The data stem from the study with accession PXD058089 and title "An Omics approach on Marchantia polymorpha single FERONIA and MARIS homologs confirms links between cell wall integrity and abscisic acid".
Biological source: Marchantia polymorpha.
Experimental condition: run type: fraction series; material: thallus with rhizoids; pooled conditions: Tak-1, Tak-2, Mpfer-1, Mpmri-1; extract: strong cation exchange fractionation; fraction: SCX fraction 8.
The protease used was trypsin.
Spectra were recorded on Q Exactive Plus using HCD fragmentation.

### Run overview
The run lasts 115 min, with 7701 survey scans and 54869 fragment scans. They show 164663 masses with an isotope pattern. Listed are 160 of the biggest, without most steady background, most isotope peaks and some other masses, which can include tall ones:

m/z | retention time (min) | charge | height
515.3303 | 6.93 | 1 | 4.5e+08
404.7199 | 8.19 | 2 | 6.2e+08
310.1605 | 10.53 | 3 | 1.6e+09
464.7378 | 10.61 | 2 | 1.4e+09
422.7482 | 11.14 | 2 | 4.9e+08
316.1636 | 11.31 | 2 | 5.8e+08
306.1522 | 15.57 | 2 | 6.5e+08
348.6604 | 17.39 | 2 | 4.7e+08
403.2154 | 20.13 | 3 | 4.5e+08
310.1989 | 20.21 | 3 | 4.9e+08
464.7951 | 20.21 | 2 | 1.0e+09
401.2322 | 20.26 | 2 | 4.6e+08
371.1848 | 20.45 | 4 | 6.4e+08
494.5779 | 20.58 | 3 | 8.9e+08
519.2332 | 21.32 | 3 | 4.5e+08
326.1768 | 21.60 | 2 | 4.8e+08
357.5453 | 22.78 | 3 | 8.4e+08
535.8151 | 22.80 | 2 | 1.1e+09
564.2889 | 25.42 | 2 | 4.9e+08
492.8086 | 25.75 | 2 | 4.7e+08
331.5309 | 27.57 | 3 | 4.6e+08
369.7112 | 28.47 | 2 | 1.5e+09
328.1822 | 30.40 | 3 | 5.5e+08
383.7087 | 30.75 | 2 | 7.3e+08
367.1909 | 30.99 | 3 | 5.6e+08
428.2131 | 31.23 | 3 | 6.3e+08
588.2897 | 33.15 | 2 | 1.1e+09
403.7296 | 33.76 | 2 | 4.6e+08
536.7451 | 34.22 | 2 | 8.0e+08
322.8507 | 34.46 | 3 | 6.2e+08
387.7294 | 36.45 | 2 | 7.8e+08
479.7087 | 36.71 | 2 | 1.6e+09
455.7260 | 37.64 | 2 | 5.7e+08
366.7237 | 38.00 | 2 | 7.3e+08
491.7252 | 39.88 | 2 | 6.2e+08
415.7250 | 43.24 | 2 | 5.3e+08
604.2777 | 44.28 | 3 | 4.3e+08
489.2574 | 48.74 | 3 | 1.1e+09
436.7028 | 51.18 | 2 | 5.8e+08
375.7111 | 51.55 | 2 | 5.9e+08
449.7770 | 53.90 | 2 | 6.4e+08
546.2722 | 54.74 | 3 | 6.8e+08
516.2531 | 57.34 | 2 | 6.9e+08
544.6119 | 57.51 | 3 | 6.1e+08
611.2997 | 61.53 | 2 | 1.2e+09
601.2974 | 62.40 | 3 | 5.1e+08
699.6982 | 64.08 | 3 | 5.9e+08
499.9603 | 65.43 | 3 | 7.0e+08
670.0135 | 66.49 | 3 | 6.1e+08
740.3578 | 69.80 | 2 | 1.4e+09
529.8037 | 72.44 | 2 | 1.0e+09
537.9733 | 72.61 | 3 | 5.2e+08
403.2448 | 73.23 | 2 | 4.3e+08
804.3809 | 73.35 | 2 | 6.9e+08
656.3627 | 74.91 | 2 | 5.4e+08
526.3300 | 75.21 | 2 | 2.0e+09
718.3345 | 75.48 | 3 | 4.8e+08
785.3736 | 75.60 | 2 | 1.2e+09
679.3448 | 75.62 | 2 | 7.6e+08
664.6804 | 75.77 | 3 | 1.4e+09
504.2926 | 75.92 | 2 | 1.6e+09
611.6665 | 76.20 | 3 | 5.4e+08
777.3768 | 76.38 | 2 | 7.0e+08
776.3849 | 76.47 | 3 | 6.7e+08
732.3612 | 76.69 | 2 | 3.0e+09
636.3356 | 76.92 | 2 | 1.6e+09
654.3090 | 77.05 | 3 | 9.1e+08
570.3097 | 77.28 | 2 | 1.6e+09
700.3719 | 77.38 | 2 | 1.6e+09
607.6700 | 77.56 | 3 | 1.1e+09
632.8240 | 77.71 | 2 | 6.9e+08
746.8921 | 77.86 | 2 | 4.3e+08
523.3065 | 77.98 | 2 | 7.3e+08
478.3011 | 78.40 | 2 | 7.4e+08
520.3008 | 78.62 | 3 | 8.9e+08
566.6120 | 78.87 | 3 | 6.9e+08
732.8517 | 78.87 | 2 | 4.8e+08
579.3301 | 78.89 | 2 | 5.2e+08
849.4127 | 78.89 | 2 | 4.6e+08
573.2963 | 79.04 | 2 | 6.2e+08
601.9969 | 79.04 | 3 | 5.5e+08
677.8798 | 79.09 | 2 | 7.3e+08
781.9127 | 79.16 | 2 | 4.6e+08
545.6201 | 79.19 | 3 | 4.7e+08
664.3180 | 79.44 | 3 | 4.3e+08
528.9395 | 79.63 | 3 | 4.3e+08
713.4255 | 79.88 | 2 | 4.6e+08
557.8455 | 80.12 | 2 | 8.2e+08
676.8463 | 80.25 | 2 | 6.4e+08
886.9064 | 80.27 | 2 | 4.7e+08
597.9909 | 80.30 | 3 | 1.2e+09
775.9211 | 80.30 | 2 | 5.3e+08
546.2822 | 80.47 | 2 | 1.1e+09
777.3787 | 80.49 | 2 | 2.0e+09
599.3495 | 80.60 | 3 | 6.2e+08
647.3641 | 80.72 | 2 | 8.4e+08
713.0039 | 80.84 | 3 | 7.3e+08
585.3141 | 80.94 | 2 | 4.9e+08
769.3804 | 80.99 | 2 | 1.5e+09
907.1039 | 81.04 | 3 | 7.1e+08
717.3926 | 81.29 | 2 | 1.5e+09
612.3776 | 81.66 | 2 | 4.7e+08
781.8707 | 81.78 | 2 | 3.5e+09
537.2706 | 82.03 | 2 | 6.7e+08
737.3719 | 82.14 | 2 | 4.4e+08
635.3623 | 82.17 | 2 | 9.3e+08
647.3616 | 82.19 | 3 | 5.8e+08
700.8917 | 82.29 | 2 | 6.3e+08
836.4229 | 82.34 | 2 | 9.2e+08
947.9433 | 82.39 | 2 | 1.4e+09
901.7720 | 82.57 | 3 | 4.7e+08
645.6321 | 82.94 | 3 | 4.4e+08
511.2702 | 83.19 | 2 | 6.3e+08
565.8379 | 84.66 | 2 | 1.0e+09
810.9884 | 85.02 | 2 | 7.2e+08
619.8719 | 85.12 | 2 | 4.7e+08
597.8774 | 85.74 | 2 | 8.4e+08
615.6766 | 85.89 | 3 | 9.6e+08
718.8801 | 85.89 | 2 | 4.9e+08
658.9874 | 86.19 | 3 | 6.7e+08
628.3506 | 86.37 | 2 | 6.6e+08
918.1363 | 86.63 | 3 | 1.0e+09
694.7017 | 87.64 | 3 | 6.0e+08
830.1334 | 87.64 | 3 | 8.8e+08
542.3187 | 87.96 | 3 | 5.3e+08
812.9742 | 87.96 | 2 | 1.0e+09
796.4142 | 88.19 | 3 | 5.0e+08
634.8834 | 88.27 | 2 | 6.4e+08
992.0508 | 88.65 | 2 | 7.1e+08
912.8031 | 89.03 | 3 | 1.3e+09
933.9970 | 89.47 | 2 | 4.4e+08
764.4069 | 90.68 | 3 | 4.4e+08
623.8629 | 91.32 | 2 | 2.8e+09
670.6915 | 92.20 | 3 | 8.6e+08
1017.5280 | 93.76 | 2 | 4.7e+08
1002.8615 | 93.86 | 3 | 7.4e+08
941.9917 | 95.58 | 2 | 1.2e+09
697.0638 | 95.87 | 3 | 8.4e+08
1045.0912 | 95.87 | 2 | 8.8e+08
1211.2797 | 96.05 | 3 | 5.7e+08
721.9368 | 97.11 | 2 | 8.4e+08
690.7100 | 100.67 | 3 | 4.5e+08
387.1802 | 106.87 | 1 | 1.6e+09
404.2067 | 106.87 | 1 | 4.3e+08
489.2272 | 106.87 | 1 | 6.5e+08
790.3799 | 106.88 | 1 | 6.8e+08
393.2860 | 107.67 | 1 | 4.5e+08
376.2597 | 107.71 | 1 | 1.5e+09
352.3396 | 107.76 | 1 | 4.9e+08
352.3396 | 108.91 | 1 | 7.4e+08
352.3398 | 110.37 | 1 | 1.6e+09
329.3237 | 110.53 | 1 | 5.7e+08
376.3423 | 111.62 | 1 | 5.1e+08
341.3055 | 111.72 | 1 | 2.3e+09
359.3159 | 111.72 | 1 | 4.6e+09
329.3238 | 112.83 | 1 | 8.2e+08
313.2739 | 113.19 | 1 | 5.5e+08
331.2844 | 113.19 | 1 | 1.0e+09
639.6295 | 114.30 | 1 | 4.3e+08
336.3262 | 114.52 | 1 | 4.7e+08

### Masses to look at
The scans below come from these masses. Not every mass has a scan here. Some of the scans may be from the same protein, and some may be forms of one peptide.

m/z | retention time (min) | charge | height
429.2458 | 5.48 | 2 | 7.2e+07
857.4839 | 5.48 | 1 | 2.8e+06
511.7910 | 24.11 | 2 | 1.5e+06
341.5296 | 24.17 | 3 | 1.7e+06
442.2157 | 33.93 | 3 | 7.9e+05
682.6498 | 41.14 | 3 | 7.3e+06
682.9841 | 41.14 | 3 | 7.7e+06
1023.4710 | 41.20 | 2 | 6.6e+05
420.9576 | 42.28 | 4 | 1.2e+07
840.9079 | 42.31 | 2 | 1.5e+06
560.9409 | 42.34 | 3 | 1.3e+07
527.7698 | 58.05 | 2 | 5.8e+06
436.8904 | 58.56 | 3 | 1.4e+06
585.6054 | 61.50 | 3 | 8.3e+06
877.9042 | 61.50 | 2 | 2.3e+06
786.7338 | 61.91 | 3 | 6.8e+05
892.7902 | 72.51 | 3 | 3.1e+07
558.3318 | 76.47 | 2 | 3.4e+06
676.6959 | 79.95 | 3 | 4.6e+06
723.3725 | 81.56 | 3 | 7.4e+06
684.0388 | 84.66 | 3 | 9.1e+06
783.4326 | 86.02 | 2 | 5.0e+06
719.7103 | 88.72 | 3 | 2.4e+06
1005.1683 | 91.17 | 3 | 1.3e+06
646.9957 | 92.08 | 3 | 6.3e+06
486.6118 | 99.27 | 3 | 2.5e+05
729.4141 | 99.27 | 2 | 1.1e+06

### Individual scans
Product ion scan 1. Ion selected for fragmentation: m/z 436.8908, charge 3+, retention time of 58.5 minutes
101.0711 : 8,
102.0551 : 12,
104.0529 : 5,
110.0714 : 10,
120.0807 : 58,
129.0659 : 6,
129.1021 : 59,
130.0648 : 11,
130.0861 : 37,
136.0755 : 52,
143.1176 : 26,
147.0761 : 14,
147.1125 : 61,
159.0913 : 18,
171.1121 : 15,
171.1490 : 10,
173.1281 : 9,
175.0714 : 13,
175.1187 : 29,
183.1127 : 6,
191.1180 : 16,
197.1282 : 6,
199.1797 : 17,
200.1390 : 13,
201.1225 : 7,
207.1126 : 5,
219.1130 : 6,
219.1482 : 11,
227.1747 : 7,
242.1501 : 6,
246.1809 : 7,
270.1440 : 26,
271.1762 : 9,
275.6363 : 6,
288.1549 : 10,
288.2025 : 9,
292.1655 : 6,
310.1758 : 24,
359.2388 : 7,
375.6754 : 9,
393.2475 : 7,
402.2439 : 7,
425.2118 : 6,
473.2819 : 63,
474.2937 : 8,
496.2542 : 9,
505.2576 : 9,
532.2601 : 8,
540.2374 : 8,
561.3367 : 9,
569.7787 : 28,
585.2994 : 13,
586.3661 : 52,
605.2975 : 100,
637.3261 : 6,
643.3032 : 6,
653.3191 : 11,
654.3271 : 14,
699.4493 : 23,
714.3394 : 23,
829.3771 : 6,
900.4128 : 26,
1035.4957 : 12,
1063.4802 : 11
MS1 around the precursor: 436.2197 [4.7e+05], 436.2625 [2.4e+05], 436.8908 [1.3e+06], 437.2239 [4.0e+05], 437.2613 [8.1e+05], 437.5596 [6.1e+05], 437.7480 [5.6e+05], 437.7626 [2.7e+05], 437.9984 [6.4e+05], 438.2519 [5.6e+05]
Possible identities: {"VAERLDEWYK": 0.99}
Source protein: Phosphoribulokinase/uridine kinase domain-containing protein (Mp_5g22480, A0AAF6BL48)
Peak labels:
imm E: 102.0551
y_1-H2O: 129.1021
y_1-NH3: 130.0861
imm Y: 136.0755
a_2: 143.1176
y_2-NH3²⁺: 147.0761
y_1: 147.1125
imm W: 159.0913
b_2: 171.1121
y_2-H2O: 292.1655
y_2: 310.1758
y_3: 496.2542
y_7²⁺: 505.2576
y_8²⁺: 569.7787
y_9²⁺: 605.2975

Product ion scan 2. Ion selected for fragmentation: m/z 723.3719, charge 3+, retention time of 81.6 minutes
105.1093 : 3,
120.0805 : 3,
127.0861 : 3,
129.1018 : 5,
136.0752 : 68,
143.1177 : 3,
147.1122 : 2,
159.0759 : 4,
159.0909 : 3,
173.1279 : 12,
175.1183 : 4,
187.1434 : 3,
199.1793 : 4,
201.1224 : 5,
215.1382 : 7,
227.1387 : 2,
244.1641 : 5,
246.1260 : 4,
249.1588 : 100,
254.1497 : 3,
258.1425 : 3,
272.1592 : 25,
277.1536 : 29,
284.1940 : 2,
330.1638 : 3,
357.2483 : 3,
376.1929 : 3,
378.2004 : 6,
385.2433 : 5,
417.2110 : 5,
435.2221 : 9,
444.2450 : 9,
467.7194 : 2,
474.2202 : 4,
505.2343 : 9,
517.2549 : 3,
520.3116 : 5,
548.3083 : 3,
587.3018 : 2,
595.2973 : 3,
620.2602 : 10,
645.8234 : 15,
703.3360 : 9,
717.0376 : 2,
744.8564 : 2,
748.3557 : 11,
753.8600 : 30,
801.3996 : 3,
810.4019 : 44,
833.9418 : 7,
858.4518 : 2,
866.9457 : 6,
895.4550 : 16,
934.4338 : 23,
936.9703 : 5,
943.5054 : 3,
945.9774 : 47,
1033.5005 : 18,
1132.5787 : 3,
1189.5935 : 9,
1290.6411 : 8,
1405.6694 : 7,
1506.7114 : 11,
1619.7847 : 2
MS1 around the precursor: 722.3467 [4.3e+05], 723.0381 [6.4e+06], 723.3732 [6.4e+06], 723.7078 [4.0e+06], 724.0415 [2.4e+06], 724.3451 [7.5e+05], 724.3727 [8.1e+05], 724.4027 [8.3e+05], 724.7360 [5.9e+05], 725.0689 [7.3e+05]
Possible identities: {"YITGIITDTGVVWKDENSR isolated at M+1": 0.99}
Source protein: Methylthioribose-1-phosphate isomerase (Mp_1g02270, A0AAF6AKN6)
Peak labels:
imm Y: 136.0752
internal TG: 159.0759
imm W: 159.0909
y_1: 175.1183
internal IT-CO: 187.1434
internal IT: 215.1382
a_2: 249.1588
internal ITG-H2O: 254.1497
internal TGV: 258.1425
internal ITG: 272.1592
b_2: 277.1536
internal GII: 284.1940
internal ITD: 330.1638
y_3: 376.1929
b_3: 378.2004
internal ITGI: 385.2433
b_4-H2O: 417.2110
b_4: 435.2221
y_7²⁺: 467.7194
y_4: 505.2343
y_8²⁺: 517.2549
a_5: 520.3116
b_5: 548.3083
y_10²⁺: 595.2973
y_5: 620.2602
y_11²⁺: 645.8234
y_12²⁺: 703.3360
parent-H2O³⁺: 717.0376
y_13-H2O²⁺: 744.8564
y_6: 748.3557
y_13²⁺: 753.8600
y_14-H2O²⁺: 801.3996
y_14²⁺: 810.4019
y_15²⁺: 866.9457
y_16²⁺: 895.4550
y_7: 934.4338
y_17-H2O²⁺: 936.9703
y_17²⁺: 945.9774
y_8: 1033.5005
y_9: 1132.5787
y_10: 1189.5935
y_11: 1290.6411
y_12: 1405.6694
y_13: 1506.7114
y_14: 1619.7847

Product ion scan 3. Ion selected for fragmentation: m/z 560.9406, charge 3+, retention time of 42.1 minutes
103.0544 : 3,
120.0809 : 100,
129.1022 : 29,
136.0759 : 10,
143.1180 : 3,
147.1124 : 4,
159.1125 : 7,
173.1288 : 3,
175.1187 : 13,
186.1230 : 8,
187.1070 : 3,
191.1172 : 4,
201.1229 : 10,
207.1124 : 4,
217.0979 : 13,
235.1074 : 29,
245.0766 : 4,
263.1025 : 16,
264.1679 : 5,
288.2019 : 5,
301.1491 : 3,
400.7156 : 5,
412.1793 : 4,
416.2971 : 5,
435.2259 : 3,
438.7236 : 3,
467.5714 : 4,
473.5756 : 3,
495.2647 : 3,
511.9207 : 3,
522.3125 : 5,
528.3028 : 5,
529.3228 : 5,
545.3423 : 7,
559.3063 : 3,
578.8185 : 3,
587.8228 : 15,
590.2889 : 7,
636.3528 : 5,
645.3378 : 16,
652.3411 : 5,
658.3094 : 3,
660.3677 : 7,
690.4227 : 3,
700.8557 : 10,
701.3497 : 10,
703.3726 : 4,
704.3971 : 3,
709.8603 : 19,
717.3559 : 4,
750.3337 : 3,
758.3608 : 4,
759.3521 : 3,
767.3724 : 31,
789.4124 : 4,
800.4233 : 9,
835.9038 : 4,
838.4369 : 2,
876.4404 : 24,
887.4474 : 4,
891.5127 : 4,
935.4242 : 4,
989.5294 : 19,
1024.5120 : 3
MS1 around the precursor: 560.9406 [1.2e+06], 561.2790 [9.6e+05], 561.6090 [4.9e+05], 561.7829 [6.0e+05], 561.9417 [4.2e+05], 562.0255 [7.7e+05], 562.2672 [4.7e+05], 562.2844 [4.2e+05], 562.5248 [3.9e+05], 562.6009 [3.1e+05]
Possible identities: {"FDEDGKLSEDEKIR": 0.99}
Source protein: Phosphoribulokinase/uridine kinase domain-containing protein (Mp_5g22480, A0AAF6BL48)
Peak labels:
imm F: 120.0809
internal LS-CO: 173.1288
y_1: 175.1187
internal GK: 186.1230
internal LS: 201.1229
a_2: 235.1074
internal DE: 245.0766
b_2: 263.1025
y_4-H2O²⁺: 264.1679
y_2: 288.2019
internal DGK: 301.1491
y_3: 416.2971
y_7²⁺: 438.7236
y_12³⁺: 473.5756
y_8²⁺: 495.2647
y_13³⁺: 511.9207
y_4: 545.3423
y_9²⁺: 559.3063
y_10-H2O²⁺: 578.8185
y_10²⁺: 587.8228
y_11²⁺: 645.3378
y_5: 660.3677
y_12-H2O²⁺: 700.8557
y_12-NH3²⁺: 701.3497
y_12²⁺: 709.8603
y_13-H2O²⁺: 758.3608
y_13²⁺: 767.3724
y_6: 789.4124
y_7: 876.4404
y_8: 989.5294

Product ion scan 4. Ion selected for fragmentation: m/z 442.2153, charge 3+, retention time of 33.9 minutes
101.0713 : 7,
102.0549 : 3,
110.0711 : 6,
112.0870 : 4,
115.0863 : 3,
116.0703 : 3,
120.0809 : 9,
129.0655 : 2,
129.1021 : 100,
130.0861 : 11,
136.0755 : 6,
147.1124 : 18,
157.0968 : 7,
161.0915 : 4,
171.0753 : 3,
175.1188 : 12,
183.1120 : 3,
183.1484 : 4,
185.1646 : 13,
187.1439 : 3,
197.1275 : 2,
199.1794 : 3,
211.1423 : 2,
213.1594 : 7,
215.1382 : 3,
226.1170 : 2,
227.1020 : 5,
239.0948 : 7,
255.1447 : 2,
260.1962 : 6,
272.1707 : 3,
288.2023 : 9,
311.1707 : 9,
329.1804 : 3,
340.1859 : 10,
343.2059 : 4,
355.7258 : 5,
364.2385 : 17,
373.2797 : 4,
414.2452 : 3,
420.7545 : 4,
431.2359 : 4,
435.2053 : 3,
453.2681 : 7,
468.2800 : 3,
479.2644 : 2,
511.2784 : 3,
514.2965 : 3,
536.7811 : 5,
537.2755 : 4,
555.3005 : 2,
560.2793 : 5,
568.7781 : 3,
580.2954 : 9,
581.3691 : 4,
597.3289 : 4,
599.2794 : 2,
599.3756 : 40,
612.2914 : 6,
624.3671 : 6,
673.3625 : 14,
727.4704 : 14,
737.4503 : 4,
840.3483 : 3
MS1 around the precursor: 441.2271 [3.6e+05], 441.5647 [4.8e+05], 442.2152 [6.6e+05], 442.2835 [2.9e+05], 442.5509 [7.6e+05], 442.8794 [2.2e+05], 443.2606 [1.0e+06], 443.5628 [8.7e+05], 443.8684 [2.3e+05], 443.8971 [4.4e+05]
Possible identities: {"TSDRFEM(ox)VAPR": 0.75}
Source protein: Tyrosine decarboxylase (AXG93_4193s1120, A0A176W5A8), if the peptide is right
Peak labels:
imm E: 102.0549
imm R-NH3: 112.0870
imm F: 120.0809
a_2: 161.0915
b_2-H2O: 171.0753
y_1: 175.1188
y_2-NH3: 255.1447
y_2: 272.1707
y_3: 343.2059
y_9-CH4SO²⁺: 536.7811
y_9²⁺: 568.7781
y_10-CH4SO²⁺: 580.2954
y_10²⁺: 612.2914

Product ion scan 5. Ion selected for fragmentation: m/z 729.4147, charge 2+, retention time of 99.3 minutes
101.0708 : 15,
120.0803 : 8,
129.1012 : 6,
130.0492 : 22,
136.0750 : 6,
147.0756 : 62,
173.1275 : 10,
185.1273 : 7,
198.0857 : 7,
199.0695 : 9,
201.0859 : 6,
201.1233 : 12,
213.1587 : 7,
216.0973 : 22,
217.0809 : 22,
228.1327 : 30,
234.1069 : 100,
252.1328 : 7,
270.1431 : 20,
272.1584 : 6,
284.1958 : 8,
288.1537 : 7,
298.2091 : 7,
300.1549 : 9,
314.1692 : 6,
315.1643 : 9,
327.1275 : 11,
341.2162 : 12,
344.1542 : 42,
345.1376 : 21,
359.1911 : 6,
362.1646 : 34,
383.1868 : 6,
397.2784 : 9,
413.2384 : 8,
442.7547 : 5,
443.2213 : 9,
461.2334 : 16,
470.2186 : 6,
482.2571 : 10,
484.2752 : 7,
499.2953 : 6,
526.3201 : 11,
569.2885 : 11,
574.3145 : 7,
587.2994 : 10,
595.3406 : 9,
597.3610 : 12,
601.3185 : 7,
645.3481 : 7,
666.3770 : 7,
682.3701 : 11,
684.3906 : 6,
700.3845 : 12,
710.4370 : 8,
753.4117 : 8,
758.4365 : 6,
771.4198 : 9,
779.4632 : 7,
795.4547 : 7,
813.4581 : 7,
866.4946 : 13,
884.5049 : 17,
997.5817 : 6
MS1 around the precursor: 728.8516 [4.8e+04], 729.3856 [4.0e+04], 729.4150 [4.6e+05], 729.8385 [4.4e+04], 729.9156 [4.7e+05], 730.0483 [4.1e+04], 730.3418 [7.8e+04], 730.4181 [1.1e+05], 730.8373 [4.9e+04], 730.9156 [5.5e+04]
Possible identities: {"LSSIAEVLALVQSQ": 0.99}
Source protein: Methylthioribose-1-phosphate isomerase (Mp_1g02270, A0AAF6AKN6)
Peak labels:
imm Q: 101.0708
y_1-NH3: 130.0492
y_1: 147.0756
a_2: 173.1275
internal IA: 185.1273
internal AE: 201.0859
b_2: 201.1233
internal VL: 213.1587
y_2-H2O: 216.0973
y_2-NH3: 217.0809
internal VQ: 228.1327
y_2: 234.1069
b_3-H2O: 270.1431
internal SIA: 272.1584
internal VLA: 284.1958
b_3: 288.1537
internal LAL: 298.2091
internal AEV: 300.1549
internal IAE: 314.1692
internal VQS: 315.1643
internal LVQ: 341.2162
y_3-H2O: 344.1542
y_3-NH3: 345.1376
internal SSIA: 359.1911
y_3: 362.1646
internal VLAL: 397.2784
internal IAEV: 413.2384
y_4-H2O: 443.2213
y_4: 461.2334
y_5: 574.3145
b_6: 601.3185
y_6: 645.3481
b_7-H2O: 682.3701
b_7: 700.3845
y_7: 758.4365
b_8-H2O: 795.4547
b_8: 813.4581
b_9-H2O: 866.4946
b_9: 884.5049
b_10: 997.5817

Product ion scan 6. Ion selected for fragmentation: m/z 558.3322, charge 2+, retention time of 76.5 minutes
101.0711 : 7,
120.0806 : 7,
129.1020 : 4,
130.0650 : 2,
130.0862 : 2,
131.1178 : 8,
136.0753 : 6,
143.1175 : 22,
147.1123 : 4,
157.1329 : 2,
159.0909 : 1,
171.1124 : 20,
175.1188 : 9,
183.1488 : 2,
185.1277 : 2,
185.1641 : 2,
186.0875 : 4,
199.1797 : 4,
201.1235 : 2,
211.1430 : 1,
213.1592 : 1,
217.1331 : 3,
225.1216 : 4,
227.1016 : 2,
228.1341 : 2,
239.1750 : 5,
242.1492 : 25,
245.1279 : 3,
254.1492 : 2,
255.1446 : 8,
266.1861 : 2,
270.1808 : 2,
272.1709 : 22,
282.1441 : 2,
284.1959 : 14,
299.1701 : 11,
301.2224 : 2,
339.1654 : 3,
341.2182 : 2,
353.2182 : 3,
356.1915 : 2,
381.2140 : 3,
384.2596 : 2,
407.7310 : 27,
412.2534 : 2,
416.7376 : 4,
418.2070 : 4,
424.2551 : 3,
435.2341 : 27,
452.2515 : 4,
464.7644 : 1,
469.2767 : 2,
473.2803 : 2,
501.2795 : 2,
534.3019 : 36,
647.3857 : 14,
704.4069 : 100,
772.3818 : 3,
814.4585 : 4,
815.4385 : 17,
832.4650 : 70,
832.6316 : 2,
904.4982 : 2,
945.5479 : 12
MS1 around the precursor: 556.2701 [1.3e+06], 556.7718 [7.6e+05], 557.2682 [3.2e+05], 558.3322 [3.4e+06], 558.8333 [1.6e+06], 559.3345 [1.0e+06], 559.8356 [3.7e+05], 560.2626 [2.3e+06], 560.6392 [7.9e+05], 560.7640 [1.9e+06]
Possible identities: {"GLIQGIVYPR": 0.99}
Source protein: Methylthioribose-1-phosphate isomerase (Mp_1g02270, A0AAF6AKN6)
Peak labels:
imm Q: 101.0711
imm Y: 136.0753
a_2: 143.1175
b_2: 171.1124
y_1: 175.1188
internal IV-CO: 185.1641
internal QG: 186.0875
internal IV: 213.1592
internal IQ: 242.1492
y_2-NH3: 255.1446
b_3-H2O: 266.1861
internal GIV: 270.1808
y_2: 272.1709
b_3: 284.1959
internal IQG: 299.1701
a_4: 384.2596
b_4: 412.2534
y_7²⁺: 416.7376
y_3-NH3: 418.2070
y_3: 435.2341
b_5-NH3: 452.2515
y_8-NH3²⁺: 464.7644
b_5: 469.2767
y_8²⁺: 473.2803
y_4: 534.3019
y_5: 647.3857
y_6: 704.4069
y_7-NH3: 815.4385
y_7: 832.4650
y_8: 945.5479

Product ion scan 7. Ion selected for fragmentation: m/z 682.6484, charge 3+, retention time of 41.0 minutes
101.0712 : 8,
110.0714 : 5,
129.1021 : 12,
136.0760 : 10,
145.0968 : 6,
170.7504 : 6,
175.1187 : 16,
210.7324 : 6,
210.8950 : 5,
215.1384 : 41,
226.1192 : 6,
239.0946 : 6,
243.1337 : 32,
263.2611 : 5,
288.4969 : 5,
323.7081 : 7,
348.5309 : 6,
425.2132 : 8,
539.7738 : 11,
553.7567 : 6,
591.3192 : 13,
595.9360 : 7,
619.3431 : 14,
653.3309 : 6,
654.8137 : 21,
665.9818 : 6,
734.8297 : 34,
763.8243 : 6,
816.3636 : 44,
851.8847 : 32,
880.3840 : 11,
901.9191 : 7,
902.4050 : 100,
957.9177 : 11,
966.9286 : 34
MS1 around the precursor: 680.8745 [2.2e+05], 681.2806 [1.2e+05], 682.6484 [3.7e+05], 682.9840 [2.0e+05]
Possible identities: {"IETAYC(cam)TETRPYNQGSR": 0.99}
Source protein: Methylthioribose-1-phosphate isomerase (Mp_1g02270, A0AAF6AKN6)
Peak labels:
imm Q: 101.0712
imm Y: 136.0760
y_1: 175.1187
a_2: 215.1384
b_2: 243.1337
y_9²⁺: 539.7738
y_11²⁺: 654.8137
y_12²⁺: 734.8297
y_13²⁺: 816.3636
y_14²⁺: 851.8847
y_15²⁺: 902.4050
y_16-H2O²⁺: 957.9177
y_16²⁺: 966.9286

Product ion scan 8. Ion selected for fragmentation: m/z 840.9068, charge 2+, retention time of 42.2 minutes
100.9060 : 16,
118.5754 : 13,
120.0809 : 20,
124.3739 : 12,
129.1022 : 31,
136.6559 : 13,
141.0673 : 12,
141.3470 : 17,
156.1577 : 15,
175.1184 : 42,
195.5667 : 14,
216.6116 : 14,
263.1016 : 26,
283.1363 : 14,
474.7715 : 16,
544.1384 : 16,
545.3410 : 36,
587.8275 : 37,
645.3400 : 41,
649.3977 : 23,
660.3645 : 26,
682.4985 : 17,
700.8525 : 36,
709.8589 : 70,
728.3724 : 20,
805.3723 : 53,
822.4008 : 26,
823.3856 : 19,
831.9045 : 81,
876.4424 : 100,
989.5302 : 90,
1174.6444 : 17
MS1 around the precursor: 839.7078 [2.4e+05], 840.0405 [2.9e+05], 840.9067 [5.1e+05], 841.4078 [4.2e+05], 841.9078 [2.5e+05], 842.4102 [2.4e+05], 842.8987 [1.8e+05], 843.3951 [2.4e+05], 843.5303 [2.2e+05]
Same neutral mass as scan 3, in a different charge state and at about the same time. Recurring here: scan 3's y_1, y_4, y_5, y_7, y_8, y_10²⁺, y_11²⁺ and y_12²⁺.
Possible identities: {"FDEDGKLSEDEKIR": 0.99}
Source protein: Phosphoribulokinase/uridine kinase domain-containing protein (Mp_5g22480, A0AAF6BL48)
Peak labels:
imm F: 120.0809
y_1: 175.1184
b_2: 263.1016
y_4: 545.3410
y_10²⁺: 587.8275
y_11²⁺: 645.3400
y_5: 660.3645
y_12-H2O²⁺: 700.8525
y_12²⁺: 709.8589
b_7: 805.3723
parent-H2O²⁺: 831.9045
y_7: 876.4424
y_8: 989.5302
y_10: 1174.6444

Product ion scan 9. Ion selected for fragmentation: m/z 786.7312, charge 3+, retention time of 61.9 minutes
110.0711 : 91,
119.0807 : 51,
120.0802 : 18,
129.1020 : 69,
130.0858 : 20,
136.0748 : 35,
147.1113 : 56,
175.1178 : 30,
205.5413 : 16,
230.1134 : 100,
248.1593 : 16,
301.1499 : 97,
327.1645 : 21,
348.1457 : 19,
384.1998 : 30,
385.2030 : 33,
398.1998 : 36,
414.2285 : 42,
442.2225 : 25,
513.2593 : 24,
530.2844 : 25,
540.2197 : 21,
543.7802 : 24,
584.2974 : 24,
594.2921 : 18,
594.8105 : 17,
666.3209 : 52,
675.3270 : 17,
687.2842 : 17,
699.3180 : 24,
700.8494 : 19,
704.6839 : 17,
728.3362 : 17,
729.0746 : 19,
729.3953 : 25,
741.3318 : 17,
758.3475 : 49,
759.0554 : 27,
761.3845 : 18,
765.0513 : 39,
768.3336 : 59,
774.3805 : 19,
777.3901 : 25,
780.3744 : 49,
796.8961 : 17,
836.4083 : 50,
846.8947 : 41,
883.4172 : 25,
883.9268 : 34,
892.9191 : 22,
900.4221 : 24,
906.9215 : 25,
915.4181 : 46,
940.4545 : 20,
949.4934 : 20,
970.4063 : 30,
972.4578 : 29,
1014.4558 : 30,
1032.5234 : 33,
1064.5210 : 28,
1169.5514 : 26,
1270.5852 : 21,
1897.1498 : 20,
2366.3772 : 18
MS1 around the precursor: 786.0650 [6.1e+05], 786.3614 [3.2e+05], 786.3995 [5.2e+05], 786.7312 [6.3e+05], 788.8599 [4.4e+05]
Possible identities: {"TQALLHGDLHTGSIM(ox)VTETSTK isolated at M+2": 0.99}
Source protein: Methylthioribose-1-phosphate isomerase (Mp_1g02270, A0AAF6AKN6)
Peak labels:
imm H: 110.0711
y_1-H2O: 129.1020
y_1-NH3: 130.0858
y_1: 147.1113
b_2: 230.1134
y_2: 248.1593
b_3: 301.1499
b_4: 414.2285
y_9²⁺: 513.2593
b_10²⁺: 543.7802
b_11²⁺: 594.2921
y_6: 666.3209
parent-NH3³⁺: 780.3744
b_8: 836.4083
y_16²⁺: 846.8947
y_17-NH3²⁺: 906.9215
y_17²⁺: 915.4181
b_9: 949.4934
y_11: 1169.5514
y_12: 1270.5852

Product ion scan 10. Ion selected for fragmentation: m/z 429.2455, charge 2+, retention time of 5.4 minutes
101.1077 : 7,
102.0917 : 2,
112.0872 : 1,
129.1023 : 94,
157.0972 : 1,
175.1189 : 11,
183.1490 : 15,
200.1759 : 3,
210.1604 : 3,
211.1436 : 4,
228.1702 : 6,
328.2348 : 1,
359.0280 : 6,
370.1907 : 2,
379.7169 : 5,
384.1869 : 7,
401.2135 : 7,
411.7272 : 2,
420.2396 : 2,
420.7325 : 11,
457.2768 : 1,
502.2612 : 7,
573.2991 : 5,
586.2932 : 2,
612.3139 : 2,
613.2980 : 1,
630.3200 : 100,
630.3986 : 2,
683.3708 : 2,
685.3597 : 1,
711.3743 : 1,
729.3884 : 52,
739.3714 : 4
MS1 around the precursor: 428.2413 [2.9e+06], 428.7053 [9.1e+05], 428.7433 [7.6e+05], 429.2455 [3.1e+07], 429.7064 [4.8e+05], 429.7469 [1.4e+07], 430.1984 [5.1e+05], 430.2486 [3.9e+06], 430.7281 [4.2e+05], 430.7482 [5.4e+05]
Possible identities: {"KVGATPER": 0.99}
Source protein: Phosphoribulokinase/uridine kinase domain-containing protein (Mp_5g22480, A0AAF6BL48)
Peak labels:
a_1: 101.1077
imm R-NH3: 112.0872
internal VG-CO: 129.1023
internal VG: 157.0972
y_1: 175.1189
a_2: 200.1759
b_2-H2O: 210.1604
b_2-NH3: 211.1436
b_2: 228.1702
y_3-NH3: 384.1869
y_3: 401.2135
parent-H2O²⁺: 420.2396
parent-NH3²⁺: 420.7325
b_5: 457.2768
y_4: 502.2612
y_5: 573.2991
y_6-H2O: 612.3139
y_6-NH3: 613.2980
y_6: 630.3200
b_7: 683.3708
y_7-H2O: 711.3743
y_7: 729.3884

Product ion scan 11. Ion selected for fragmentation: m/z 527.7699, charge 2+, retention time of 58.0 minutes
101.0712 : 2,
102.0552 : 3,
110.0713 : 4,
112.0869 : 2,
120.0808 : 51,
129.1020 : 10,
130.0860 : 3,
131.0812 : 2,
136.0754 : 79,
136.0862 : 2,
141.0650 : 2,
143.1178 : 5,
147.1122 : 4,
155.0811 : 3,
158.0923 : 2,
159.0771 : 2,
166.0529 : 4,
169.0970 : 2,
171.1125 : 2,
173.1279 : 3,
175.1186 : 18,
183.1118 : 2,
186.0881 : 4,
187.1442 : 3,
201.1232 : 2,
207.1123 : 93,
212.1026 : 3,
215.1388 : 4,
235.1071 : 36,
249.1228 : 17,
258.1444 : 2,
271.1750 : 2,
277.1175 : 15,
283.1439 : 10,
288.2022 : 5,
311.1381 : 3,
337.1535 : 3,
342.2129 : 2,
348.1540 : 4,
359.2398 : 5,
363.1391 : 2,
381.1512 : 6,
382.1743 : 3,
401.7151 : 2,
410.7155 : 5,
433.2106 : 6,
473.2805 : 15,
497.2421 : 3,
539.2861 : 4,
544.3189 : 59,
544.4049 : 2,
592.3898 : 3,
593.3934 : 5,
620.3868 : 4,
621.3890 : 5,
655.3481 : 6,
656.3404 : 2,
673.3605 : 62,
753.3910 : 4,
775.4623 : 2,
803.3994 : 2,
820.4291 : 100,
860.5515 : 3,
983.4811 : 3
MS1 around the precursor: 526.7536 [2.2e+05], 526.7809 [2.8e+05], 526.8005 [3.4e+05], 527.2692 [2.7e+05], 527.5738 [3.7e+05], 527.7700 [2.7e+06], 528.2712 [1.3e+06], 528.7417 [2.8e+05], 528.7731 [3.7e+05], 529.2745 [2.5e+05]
Possible identities: {"AYFEANALR": 0.99}
Source protein: Methylthioribose-1-phosphate isomerase (Mp_1g02270, A0AAF6AKN6)
Peak labels:
imm E: 102.0552
imm R-NH3: 112.0869
imm F: 120.0808
imm Y: 136.0754
y_1-NH3: 158.0923
y_1: 175.1186
internal AN: 186.0881
a_2: 207.1123
b_2: 235.1071
internal FE-CO: 249.1228
y_2-NH3: 271.1750
internal FE: 277.1175
internal YF-CO: 283.1439
y_2: 288.2022
internal YF: 311.1381
y_3-NH3: 342.2129
internal FEA: 348.1540
y_3: 359.2398
b_3: 382.1743
y_7-H2O²⁺: 401.7151
y_7²⁺: 410.7155
y_4: 473.2805
y_5: 544.3189
y_6-H2O: 655.3481
y_6-NH3: 656.3404
y_6: 673.3605
y_7-NH3: 803.3994
y_7: 820.4291

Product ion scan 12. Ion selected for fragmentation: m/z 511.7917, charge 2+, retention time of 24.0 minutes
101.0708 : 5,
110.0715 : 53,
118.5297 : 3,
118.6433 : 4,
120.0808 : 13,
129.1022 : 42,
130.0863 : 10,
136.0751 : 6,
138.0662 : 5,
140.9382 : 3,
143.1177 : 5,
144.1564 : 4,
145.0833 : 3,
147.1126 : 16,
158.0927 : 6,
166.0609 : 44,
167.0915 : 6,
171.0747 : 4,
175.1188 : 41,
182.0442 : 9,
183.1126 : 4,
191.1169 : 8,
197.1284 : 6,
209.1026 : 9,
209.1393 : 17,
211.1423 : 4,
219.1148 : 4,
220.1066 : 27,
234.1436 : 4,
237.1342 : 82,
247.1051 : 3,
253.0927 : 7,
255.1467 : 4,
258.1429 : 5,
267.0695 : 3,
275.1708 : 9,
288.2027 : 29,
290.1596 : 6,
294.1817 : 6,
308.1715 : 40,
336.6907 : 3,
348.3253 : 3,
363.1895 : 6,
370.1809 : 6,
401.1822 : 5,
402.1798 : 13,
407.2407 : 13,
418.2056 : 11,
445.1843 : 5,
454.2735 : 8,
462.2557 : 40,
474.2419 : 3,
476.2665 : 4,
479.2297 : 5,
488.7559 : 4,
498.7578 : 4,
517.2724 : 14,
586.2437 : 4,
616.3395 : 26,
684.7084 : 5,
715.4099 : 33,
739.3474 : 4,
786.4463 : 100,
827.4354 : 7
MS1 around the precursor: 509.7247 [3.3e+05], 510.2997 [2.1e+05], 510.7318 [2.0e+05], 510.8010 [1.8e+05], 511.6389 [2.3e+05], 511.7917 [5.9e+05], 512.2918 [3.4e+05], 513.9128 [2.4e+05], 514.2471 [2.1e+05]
Possible identities: {"VHAVVVGADR": 0.99}
Source protein: Methylthioribose-1-phosphate isomerase (Mp_1g02270, A0AAF6AKN6)
Peak labels:
imm H: 110.0715
y_1-NH3: 158.0927
y_1: 175.1188
internal HA: 209.1026
a_2: 209.1393
b_2: 237.1342
b_3-H2O: 290.1596
b_3: 308.1715
y_4-NH3: 401.1822
b_4: 407.2407
y_4: 418.2056
y_9²⁺: 462.2557
y_5: 517.2724
y_6: 616.3395
y_7: 715.4099
y_8: 786.4463

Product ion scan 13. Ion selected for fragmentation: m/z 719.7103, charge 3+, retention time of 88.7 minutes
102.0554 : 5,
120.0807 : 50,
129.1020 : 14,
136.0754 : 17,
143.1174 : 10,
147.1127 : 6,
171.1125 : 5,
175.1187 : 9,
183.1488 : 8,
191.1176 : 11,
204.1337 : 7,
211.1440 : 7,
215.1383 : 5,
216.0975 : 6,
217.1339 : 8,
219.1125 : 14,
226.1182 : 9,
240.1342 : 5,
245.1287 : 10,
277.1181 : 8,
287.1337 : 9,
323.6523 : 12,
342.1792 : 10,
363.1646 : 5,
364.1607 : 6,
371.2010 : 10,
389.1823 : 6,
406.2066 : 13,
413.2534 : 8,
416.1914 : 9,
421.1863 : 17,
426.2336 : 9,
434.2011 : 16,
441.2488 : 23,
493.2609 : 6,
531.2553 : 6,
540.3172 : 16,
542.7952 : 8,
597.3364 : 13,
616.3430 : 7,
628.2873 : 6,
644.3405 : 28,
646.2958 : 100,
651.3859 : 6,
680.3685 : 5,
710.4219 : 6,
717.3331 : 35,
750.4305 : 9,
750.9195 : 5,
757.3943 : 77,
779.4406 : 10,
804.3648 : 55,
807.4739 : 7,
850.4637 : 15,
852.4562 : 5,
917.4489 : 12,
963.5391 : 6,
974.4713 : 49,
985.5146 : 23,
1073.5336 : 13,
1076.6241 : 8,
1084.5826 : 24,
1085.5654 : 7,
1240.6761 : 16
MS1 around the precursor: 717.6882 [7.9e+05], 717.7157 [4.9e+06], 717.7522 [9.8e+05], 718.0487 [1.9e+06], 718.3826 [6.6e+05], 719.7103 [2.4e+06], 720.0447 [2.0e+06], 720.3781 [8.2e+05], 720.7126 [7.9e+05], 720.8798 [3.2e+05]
Possible identities: {"FASGAPIPPFVVGISAPQGC(cam)GK": 0.99}
Source protein: Phosphoribulokinase/uridine kinase domain-containing protein (Mp_5g22480, A0AAF6BL48)
Peak labels:
imm F: 120.0807
y_1-H2O: 129.1020
internal GI-CO: 143.1174
y_1: 147.1127
internal GI: 171.1125
internal PI-CO: 183.1488
a_2: 191.1176
y_2: 204.1337
internal PI: 211.1440
internal ASG: 216.0975
internal PF-CO: 217.1339
b_2: 219.1125
internal PQ: 226.1182
internal PF: 245.1287
internal ASGA: 287.1337
y_6²⁺: 323.6523
internal PPF: 342.1792
b_4: 363.1646
y_3: 364.1607
a_5: 406.2066
b_5-H2O: 416.1914
y_4: 421.1863
b_5: 434.2011
internal PPFV: 441.2488
b_6: 531.2553
internal PPFVV: 540.3172
internal PPFVVG: 597.3364
a_7: 616.3430
b_7: 644.3405
y_6: 646.2958
internal PIPPFV: 651.3859
y_7: 717.3331
y_15²⁺: 757.3943
y_8: 804.3648
y_9: 917.4489
y_10: 974.4713
b_10: 985.5146
y_11: 1073.5336
b_11: 1084.5826
b_13: 1240.6761

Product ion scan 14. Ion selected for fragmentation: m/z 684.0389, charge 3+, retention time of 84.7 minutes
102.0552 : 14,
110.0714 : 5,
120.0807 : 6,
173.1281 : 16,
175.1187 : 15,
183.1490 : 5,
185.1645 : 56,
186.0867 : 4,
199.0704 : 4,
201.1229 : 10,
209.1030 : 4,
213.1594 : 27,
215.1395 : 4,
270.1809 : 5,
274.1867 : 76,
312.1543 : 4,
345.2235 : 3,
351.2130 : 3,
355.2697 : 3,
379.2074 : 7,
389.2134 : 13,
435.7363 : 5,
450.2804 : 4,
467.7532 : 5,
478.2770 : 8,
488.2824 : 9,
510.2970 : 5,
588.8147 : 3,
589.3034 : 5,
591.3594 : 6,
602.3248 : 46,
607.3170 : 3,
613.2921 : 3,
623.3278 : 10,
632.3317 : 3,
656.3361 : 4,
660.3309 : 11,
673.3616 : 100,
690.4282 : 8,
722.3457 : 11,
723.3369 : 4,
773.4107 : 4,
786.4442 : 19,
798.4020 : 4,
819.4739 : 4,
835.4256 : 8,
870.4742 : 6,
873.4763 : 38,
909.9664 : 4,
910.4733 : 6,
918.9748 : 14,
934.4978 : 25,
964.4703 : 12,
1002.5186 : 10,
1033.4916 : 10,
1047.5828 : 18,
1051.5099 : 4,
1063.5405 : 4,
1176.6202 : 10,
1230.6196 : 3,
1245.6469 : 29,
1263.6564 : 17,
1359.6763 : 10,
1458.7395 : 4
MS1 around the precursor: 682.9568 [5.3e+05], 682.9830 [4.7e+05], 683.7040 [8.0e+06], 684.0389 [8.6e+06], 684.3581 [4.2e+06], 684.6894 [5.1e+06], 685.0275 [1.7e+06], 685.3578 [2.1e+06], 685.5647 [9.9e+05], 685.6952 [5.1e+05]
Possible identities: {"IVGIAHVEDLESIANVDVR isolated at M+1": 0.99}
Source protein: Methylthioribose-1-phosphate isomerase (Mp_1g02270, A0AAF6AKN6)
Peak labels:
imm E: 102.0552
imm H: 110.0714
internal SI-CO: 173.1281
y_1: 175.1187
a_2: 185.1645
internal AN: 186.0867
internal SI: 201.1229
internal AH: 209.1030
b_2: 213.1594
b_3: 270.1809
y_2: 274.1867
internal GIAH: 379.2074
y_3: 389.2134
b_9²⁺: 467.7532
y_4: 488.2824
b_11²⁺: 588.8147
b_6: 591.3594
y_5: 602.3248
b_12-H2O²⁺: 623.3278
b_12²⁺: 632.3317
y_6-NH3: 656.3361
y_6: 673.3616
b_7: 690.4282
y_7: 786.4442
y_14²⁺: 798.4020
b_8: 819.4739
y_8: 873.4763
y_17-H2O²⁺: 909.9664
y_17-H2O²⁺ isotope: 910.4733
y_17²⁺: 918.9748
b_9: 934.4978
y_9: 1002.5186
b_10: 1047.5828
b_11: 1176.6202
y_11: 1230.6196
b_12-H2O: 1245.6469
b_12: 1263.6564
y_12: 1359.6763
y_13: 1458.7395

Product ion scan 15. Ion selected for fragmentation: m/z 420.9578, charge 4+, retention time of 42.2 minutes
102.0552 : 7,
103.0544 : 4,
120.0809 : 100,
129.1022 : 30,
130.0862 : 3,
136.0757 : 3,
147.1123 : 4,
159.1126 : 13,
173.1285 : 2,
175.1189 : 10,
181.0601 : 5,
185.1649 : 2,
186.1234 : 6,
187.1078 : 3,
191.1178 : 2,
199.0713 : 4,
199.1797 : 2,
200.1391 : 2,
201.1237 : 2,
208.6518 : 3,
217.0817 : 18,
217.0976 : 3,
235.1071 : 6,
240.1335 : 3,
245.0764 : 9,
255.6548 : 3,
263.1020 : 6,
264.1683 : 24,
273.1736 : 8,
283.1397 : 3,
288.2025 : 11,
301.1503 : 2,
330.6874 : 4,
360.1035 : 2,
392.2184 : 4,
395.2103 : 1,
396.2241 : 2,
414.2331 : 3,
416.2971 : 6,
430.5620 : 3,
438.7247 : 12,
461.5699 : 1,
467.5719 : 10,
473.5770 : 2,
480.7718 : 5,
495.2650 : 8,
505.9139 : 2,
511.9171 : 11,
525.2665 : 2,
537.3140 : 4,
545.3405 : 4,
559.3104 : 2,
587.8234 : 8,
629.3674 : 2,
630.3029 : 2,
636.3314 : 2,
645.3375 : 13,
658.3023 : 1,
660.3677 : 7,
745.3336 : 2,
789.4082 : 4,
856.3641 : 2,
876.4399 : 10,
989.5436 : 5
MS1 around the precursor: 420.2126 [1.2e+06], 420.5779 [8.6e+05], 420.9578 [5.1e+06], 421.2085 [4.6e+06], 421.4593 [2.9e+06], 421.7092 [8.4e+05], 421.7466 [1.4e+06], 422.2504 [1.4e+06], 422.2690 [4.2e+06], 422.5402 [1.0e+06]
Same neutral mass as scan 3, in a different charge state and at about the same time. Shared peaks include that scan's y_7, y_7²⁺, y_8²⁺, y_9²⁺, y_10²⁺, y_11²⁺, y_12³⁺ and y_13³⁺.
Possible identities: {"FDEDGKLSEDEKIR": 0.99}
Source protein: Phosphoribulokinase/uridine kinase domain-containing protein (Mp_5g22480, A0AAF6BL48)
Peak labels:
imm E: 102.0552
imm F: 120.0809
internal LS-CO: 173.1285
y_1: 175.1189
internal GK: 186.1234
internal SE-H2O: 199.0713
y_3-NH3²⁺: 200.1391
internal LS: 201.1237
y_3²⁺: 208.6518
internal SE: 217.0817
a_2: 235.1071
internal DE: 245.0764
b_2: 263.1020
y_4-H2O²⁺: 264.1683
y_4²⁺: 273.1736
y_2: 288.2025
internal DGK: 301.1503
y_5²⁺: 330.6874
internal DED: 360.1035
y_10³⁺: 392.2184
y_6²⁺: 395.2103
internal DGKL: 414.2331
y_3: 416.2971
y_11³⁺: 430.5620
y_7²⁺: 438.7247
y_12³⁺: 473.5770
y_8²⁺: 495.2650
y_13³⁺: 511.9171
y_4: 545.3405
y_9²⁺: 559.3104
y_10²⁺: 587.8234
y_11-H2O²⁺: 636.3314
y_11²⁺: 645.3375
y_5: 660.3677
b_13-NH3²⁺: 745.3336
y_6: 789.4082
y_7: 876.4399

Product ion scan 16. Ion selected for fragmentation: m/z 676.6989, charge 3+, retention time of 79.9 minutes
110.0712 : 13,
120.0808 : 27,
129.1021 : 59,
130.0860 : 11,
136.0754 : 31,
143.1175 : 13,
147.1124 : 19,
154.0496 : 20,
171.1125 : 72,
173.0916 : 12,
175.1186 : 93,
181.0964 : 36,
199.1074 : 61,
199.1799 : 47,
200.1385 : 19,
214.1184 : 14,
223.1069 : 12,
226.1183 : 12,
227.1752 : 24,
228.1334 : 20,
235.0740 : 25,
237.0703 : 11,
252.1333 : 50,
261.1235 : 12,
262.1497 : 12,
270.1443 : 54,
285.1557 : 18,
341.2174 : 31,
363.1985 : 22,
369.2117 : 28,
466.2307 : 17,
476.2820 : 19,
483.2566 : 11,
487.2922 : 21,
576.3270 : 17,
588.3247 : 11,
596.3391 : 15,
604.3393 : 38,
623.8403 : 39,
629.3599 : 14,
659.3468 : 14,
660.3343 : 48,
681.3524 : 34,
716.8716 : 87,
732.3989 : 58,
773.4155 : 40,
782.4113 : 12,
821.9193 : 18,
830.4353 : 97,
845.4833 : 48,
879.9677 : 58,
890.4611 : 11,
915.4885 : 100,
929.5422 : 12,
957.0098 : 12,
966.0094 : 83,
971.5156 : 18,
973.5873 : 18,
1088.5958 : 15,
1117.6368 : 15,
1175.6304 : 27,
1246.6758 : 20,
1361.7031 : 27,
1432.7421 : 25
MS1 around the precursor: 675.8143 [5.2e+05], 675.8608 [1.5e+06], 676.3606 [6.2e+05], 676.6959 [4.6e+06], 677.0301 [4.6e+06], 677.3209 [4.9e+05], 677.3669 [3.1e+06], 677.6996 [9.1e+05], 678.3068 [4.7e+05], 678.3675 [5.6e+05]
Possible identities: {"PTAVNLADASDKLQQLTSR": 0.99}
Source protein: Methylthioribose-1-phosphate isomerase (Mp_1g02270, A0AAF6AKN6)
Peak labels:
a_2: 171.1125
internal TA: 173.0916
y_1: 175.1186
b_2-H2O: 181.0964
b_2: 199.1074
internal NL-CO: 200.1385
internal VN: 214.1184
internal NL: 228.1334
b_3-H2O: 252.1333
y_2: 262.1497
b_3: 270.1443
internal AVN: 285.1557
a_4: 341.2174
y_3: 363.1985
b_4: 369.2117
b_5-NH3: 466.2307
y_4: 476.2820
b_5: 483.2566
y_8²⁺: 487.2922
y_10²⁺: 588.3247
b_6: 596.3391
y_5: 604.3393
y_11²⁺: 623.8403
y_12²⁺: 681.3524
y_13²⁺: 716.8716
y_6: 732.3989
y_14²⁺: 773.4155
b_8: 782.4113
y_15-NH3²⁺: 821.9193
y_15²⁺: 830.4353
y_7: 845.4833
y_16²⁺: 879.9677
y_17²⁺: 915.4885
y_18-H2O²⁺: 957.0098
y_18²⁺: 966.0094
y_8: 973.5873
y_9: 1088.5958
y_10: 1175.6304
y_11: 1246.6758
y_12: 1361.7031
y_13: 1432.7421

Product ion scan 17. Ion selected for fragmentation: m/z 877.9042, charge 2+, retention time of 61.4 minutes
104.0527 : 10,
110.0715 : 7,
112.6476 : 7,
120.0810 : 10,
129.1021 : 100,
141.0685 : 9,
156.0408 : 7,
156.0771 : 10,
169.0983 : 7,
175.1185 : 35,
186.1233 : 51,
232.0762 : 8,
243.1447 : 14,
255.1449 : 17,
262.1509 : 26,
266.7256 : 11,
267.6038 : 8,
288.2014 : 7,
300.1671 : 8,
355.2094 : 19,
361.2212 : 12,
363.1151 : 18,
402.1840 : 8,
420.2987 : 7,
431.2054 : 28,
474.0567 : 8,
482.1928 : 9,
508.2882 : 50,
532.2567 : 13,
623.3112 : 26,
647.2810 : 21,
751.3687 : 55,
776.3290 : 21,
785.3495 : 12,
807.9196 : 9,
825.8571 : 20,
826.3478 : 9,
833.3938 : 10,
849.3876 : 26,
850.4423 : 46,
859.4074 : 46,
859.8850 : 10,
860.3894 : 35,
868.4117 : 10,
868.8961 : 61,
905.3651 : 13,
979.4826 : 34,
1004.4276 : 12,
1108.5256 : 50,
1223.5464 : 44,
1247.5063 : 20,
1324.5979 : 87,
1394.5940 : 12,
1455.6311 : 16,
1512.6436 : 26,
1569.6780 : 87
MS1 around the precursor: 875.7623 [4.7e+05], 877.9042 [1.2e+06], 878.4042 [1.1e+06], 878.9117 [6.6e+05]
Possible identities: {"GKGGMTDEEVQDFVSR": 0.99}
Source protein: Phosphoribulokinase/uridine kinase domain-containing protein (Mp_5g22480, A0AAF6BL48)
Peak labels:
imm M: 104.0527
imm F: 120.0810
b_2-NH3: 169.0983
y_1: 175.1185
b_2: 186.1233
b_3: 243.1447
y_2: 262.1509
b_4: 300.1671
y_3: 361.2212
b_5: 431.2054
y_4: 508.2882
b_6: 532.2567
y_5: 623.3112
b_7: 647.2810
y_6: 751.3687
b_8: 776.3290
y_14²⁺: 785.3495
y_15²⁺: 849.3876
y_7: 850.4423
parent-H2O²⁺: 868.8961
b_9: 905.3651
y_8: 979.4826
b_10: 1004.4276
y_9: 1108.5256
y_10: 1223.5464
b_12: 1247.5063
y_11: 1324.5979
b_13: 1394.5940
y_12: 1455.6311
y_13: 1512.6436
y_14: 1569.6780

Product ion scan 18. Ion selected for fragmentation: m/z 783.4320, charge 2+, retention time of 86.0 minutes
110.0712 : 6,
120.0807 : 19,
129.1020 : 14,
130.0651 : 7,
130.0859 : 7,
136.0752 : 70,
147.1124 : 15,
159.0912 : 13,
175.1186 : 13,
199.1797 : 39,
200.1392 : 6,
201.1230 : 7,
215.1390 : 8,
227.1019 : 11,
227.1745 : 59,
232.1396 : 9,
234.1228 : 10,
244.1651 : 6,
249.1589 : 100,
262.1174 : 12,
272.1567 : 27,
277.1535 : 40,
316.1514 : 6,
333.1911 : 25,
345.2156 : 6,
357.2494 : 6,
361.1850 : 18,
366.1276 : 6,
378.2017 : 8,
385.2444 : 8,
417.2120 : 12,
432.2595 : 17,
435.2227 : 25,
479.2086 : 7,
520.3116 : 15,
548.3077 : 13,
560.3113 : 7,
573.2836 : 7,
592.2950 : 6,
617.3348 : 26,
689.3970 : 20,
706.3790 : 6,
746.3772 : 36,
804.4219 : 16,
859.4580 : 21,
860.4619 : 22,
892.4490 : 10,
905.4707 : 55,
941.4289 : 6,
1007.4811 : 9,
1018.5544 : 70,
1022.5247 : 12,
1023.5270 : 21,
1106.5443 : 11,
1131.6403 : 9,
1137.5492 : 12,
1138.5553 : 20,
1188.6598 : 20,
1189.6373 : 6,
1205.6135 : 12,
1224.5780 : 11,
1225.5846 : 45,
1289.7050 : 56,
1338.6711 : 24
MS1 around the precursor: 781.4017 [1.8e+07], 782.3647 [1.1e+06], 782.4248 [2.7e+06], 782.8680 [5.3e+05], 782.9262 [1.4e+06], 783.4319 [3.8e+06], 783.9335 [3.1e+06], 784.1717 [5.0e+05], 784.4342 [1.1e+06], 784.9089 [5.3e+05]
Possible identities: {"YITGIITDTGVVWK": 0.99}
Source protein: Methylthioribose-1-phosphate isomerase (Mp_1g02270, A0AAF6AKN6)
Peak labels:
y_1-H2O: 129.1020
y_1-NH3: 130.0859
imm Y: 136.0752
y_1: 147.1124
imm W: 159.0912
internal II-CO: 199.1797
internal IT: 215.1390
internal II: 227.1745
a_2: 249.1589
b_2: 277.1535
y_2: 333.1911
b_3: 378.2017
internal ITGI: 385.2444
b_4-H2O: 417.2120
y_3: 432.2595
b_4: 435.2227
a_5: 520.3116
b_5: 548.3077
y_6: 689.3970
y_7: 804.4219
b_8-H2O: 859.4580
b_8-H2O isotope: 860.4619
y_8: 905.4707
y_9: 1018.5544
y_10: 1131.6403
y_11: 1188.6598
y_12: 1289.7050

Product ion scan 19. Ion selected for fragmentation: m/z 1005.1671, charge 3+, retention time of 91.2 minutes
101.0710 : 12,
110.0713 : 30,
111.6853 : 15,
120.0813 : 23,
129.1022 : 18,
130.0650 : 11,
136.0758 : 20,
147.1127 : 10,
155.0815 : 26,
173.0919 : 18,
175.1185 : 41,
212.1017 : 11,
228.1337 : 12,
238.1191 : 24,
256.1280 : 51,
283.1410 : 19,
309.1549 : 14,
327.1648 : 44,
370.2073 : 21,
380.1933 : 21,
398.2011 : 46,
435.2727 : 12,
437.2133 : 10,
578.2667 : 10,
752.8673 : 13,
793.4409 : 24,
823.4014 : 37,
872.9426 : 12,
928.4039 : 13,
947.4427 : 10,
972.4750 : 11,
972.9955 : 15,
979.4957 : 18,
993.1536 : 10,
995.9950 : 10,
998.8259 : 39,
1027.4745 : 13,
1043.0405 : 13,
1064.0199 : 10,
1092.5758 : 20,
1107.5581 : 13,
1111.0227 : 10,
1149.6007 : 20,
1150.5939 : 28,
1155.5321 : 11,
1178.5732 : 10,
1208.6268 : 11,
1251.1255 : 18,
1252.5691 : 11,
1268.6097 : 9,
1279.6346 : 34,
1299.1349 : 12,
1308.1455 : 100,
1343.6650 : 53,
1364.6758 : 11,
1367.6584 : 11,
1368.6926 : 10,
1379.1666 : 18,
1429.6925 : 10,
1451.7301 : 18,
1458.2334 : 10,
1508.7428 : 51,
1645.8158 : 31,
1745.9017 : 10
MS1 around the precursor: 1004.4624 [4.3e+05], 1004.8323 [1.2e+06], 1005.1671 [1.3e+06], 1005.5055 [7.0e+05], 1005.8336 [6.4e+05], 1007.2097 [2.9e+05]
Possible identities: unknown

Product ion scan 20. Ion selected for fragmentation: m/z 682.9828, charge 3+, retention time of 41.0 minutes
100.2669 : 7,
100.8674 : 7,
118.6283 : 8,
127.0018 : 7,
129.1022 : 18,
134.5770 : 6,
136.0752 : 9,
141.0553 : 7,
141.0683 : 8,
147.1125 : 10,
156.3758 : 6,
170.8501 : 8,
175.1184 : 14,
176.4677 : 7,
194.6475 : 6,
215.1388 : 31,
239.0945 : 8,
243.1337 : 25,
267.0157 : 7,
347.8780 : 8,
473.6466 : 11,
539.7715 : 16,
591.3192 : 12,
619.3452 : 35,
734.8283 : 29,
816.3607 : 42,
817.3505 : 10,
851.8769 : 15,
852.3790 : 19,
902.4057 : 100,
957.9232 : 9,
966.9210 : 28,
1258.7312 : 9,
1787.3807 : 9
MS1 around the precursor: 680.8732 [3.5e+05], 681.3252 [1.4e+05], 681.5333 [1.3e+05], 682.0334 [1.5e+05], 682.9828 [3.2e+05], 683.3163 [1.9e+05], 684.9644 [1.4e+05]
Possible identities: {"IETAYC(cam)TETRPYNQGSR isolated at M+1": 0.90}
Source protein: Methylthioribose-1-phosphate isomerase (Mp_1g02270, A0AAF6AKN6)
Peak labels:
imm Y: 136.0752
y_1: 175.1184
a_2: 215.1388
b_2: 243.1337
y_9²⁺: 539.7715
y_12²⁺: 734.8283
y_13²⁺: 816.3607
y_14²⁺: 851.8769
y_14²⁺ isotope: 852.3790
y_15²⁺: 902.4057
y_16-H2O²⁺: 957.9232
y_16²⁺: 966.9210

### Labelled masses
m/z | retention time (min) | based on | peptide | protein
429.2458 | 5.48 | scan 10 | KVGATPER | Phosphoribulokinase/uridine kinase domain-containing protein (A0AAF6BL48)
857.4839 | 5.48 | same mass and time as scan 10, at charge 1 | KVGATPER | Phosphoribulokinase/uridine kinase domain-containing protein (A0AAF6BL48)
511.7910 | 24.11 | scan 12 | VHAVVVGADR | Methylthioribose-1-phosphate isomerase (A0AAF6AKN6)
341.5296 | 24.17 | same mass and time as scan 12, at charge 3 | VHAVVVGADR | Methylthioribose-1-phosphate isomerase (A0AAF6AKN6)
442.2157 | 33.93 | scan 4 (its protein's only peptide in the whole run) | TSDRFEM(ox)VAPR (uncertain) | Tyrosine decarboxylase (A0A176W5A8), if the peptide is right (rests on one peptide)
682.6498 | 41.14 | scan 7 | IETAYC(cam)TETRPYNQGSR | Methylthioribose-1-phosphate isomerase (A0AAF6AKN6)
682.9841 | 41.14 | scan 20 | IETAYC(cam)TETRPYNQGSR isolated at M+1 | Methylthioribose-1-phosphate isomerase (A0AAF6AKN6)
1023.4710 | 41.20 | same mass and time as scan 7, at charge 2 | IETAYC(cam)TETRPYNQGSR | Methylthioribose-1-phosphate isomerase (A0AAF6AKN6)
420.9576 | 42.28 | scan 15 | FDEDGKLSEDEKIR | Phosphoribulokinase/uridine kinase domain-containing protein (A0AAF6BL48)
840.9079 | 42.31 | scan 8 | FDEDGKLSEDEKIR | Phosphoribulokinase/uridine kinase domain-containing protein (A0AAF6BL48)
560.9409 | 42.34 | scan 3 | FDEDGKLSEDEKIR | Phosphoribulokinase/uridine kinase domain-containing protein (A0AAF6BL48)
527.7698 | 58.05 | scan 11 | AYFEANALR | Methylthioribose-1-phosphate isomerase (A0AAF6AKN6)
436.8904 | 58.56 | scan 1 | VAERLDEWYK | Phosphoribulokinase/uridine kinase domain-containing protein (A0AAF6BL48)
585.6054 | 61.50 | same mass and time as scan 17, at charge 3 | GKGGMTDEEVQDFVSR | Phosphoribulokinase/uridine kinase domain-containing protein (A0AAF6BL48)
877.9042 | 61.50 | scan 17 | GKGGMTDEEVQDFVSR | Phosphoribulokinase/uridine kinase domain-containing protein (A0AAF6BL48)
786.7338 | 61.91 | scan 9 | TQALLHGDLHTGSIM(ox)VTETSTK isolated at M+2 | Methylthioribose-1-phosphate isomerase (A0AAF6AKN6)
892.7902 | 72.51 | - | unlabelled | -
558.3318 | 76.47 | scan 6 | GLIQGIVYPR | Methylthioribose-1-phosphate isomerase (A0AAF6AKN6)
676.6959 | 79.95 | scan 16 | PTAVNLADASDKLQQLTSR | Methylthioribose-1-phosphate isomerase (A0AAF6AKN6)
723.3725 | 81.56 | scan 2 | YITGIITDTGVVWKDENSR isolated at M+1 | Methylthioribose-1-phosphate isomerase (A0AAF6AKN6)
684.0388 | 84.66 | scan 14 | IVGIAHVEDLESIANVDVR isolated at M+1 | Methylthioribose-1-phosphate isomerase (A0AAF6AKN6)
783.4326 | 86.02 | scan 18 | YITGIITDTGVVWK | Methylthioribose-1-phosphate isomerase (A0AAF6AKN6)
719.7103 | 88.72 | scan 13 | FASGAPIPPFVVGISAPQGC(cam)GK | Phosphoribulokinase/uridine kinase domain-containing protein (A0AAF6BL48)
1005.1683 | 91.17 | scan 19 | unlabelled | -
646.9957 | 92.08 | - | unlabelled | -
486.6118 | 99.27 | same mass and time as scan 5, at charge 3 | LSSIAEVLALVQSQ | Methylthioribose-1-phosphate isomerase (A0AAF6AKN6)
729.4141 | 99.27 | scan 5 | LSSIAEVLALVQSQ | Methylthioribose-1-phosphate isomerase (A0AAF6AKN6)

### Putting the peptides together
- Scans 1, 3, 8, 10, 13, 15 and 17: 5 peptides of Phosphoribulokinase/uridine kinase domain-containing protein (Mp_5g22480, A0AAF6BL48). These scans cover residues 100-117, 128-141, 164-185 and 365-380 of its 418 residues.
- Scans 2, 5, 6, 7, 9, 11, 12, 14, 16, 18 and 20: 10 peptides of Methylthioribose-1-phosphate isomerase (Mp_1g02270, A0AAF6AKN6). These scans cover residues 97-115, 199-215, 245-254, 340-358, 481-489, 527-536, 629-650, 765-783 and 804-817 of its 817 residues.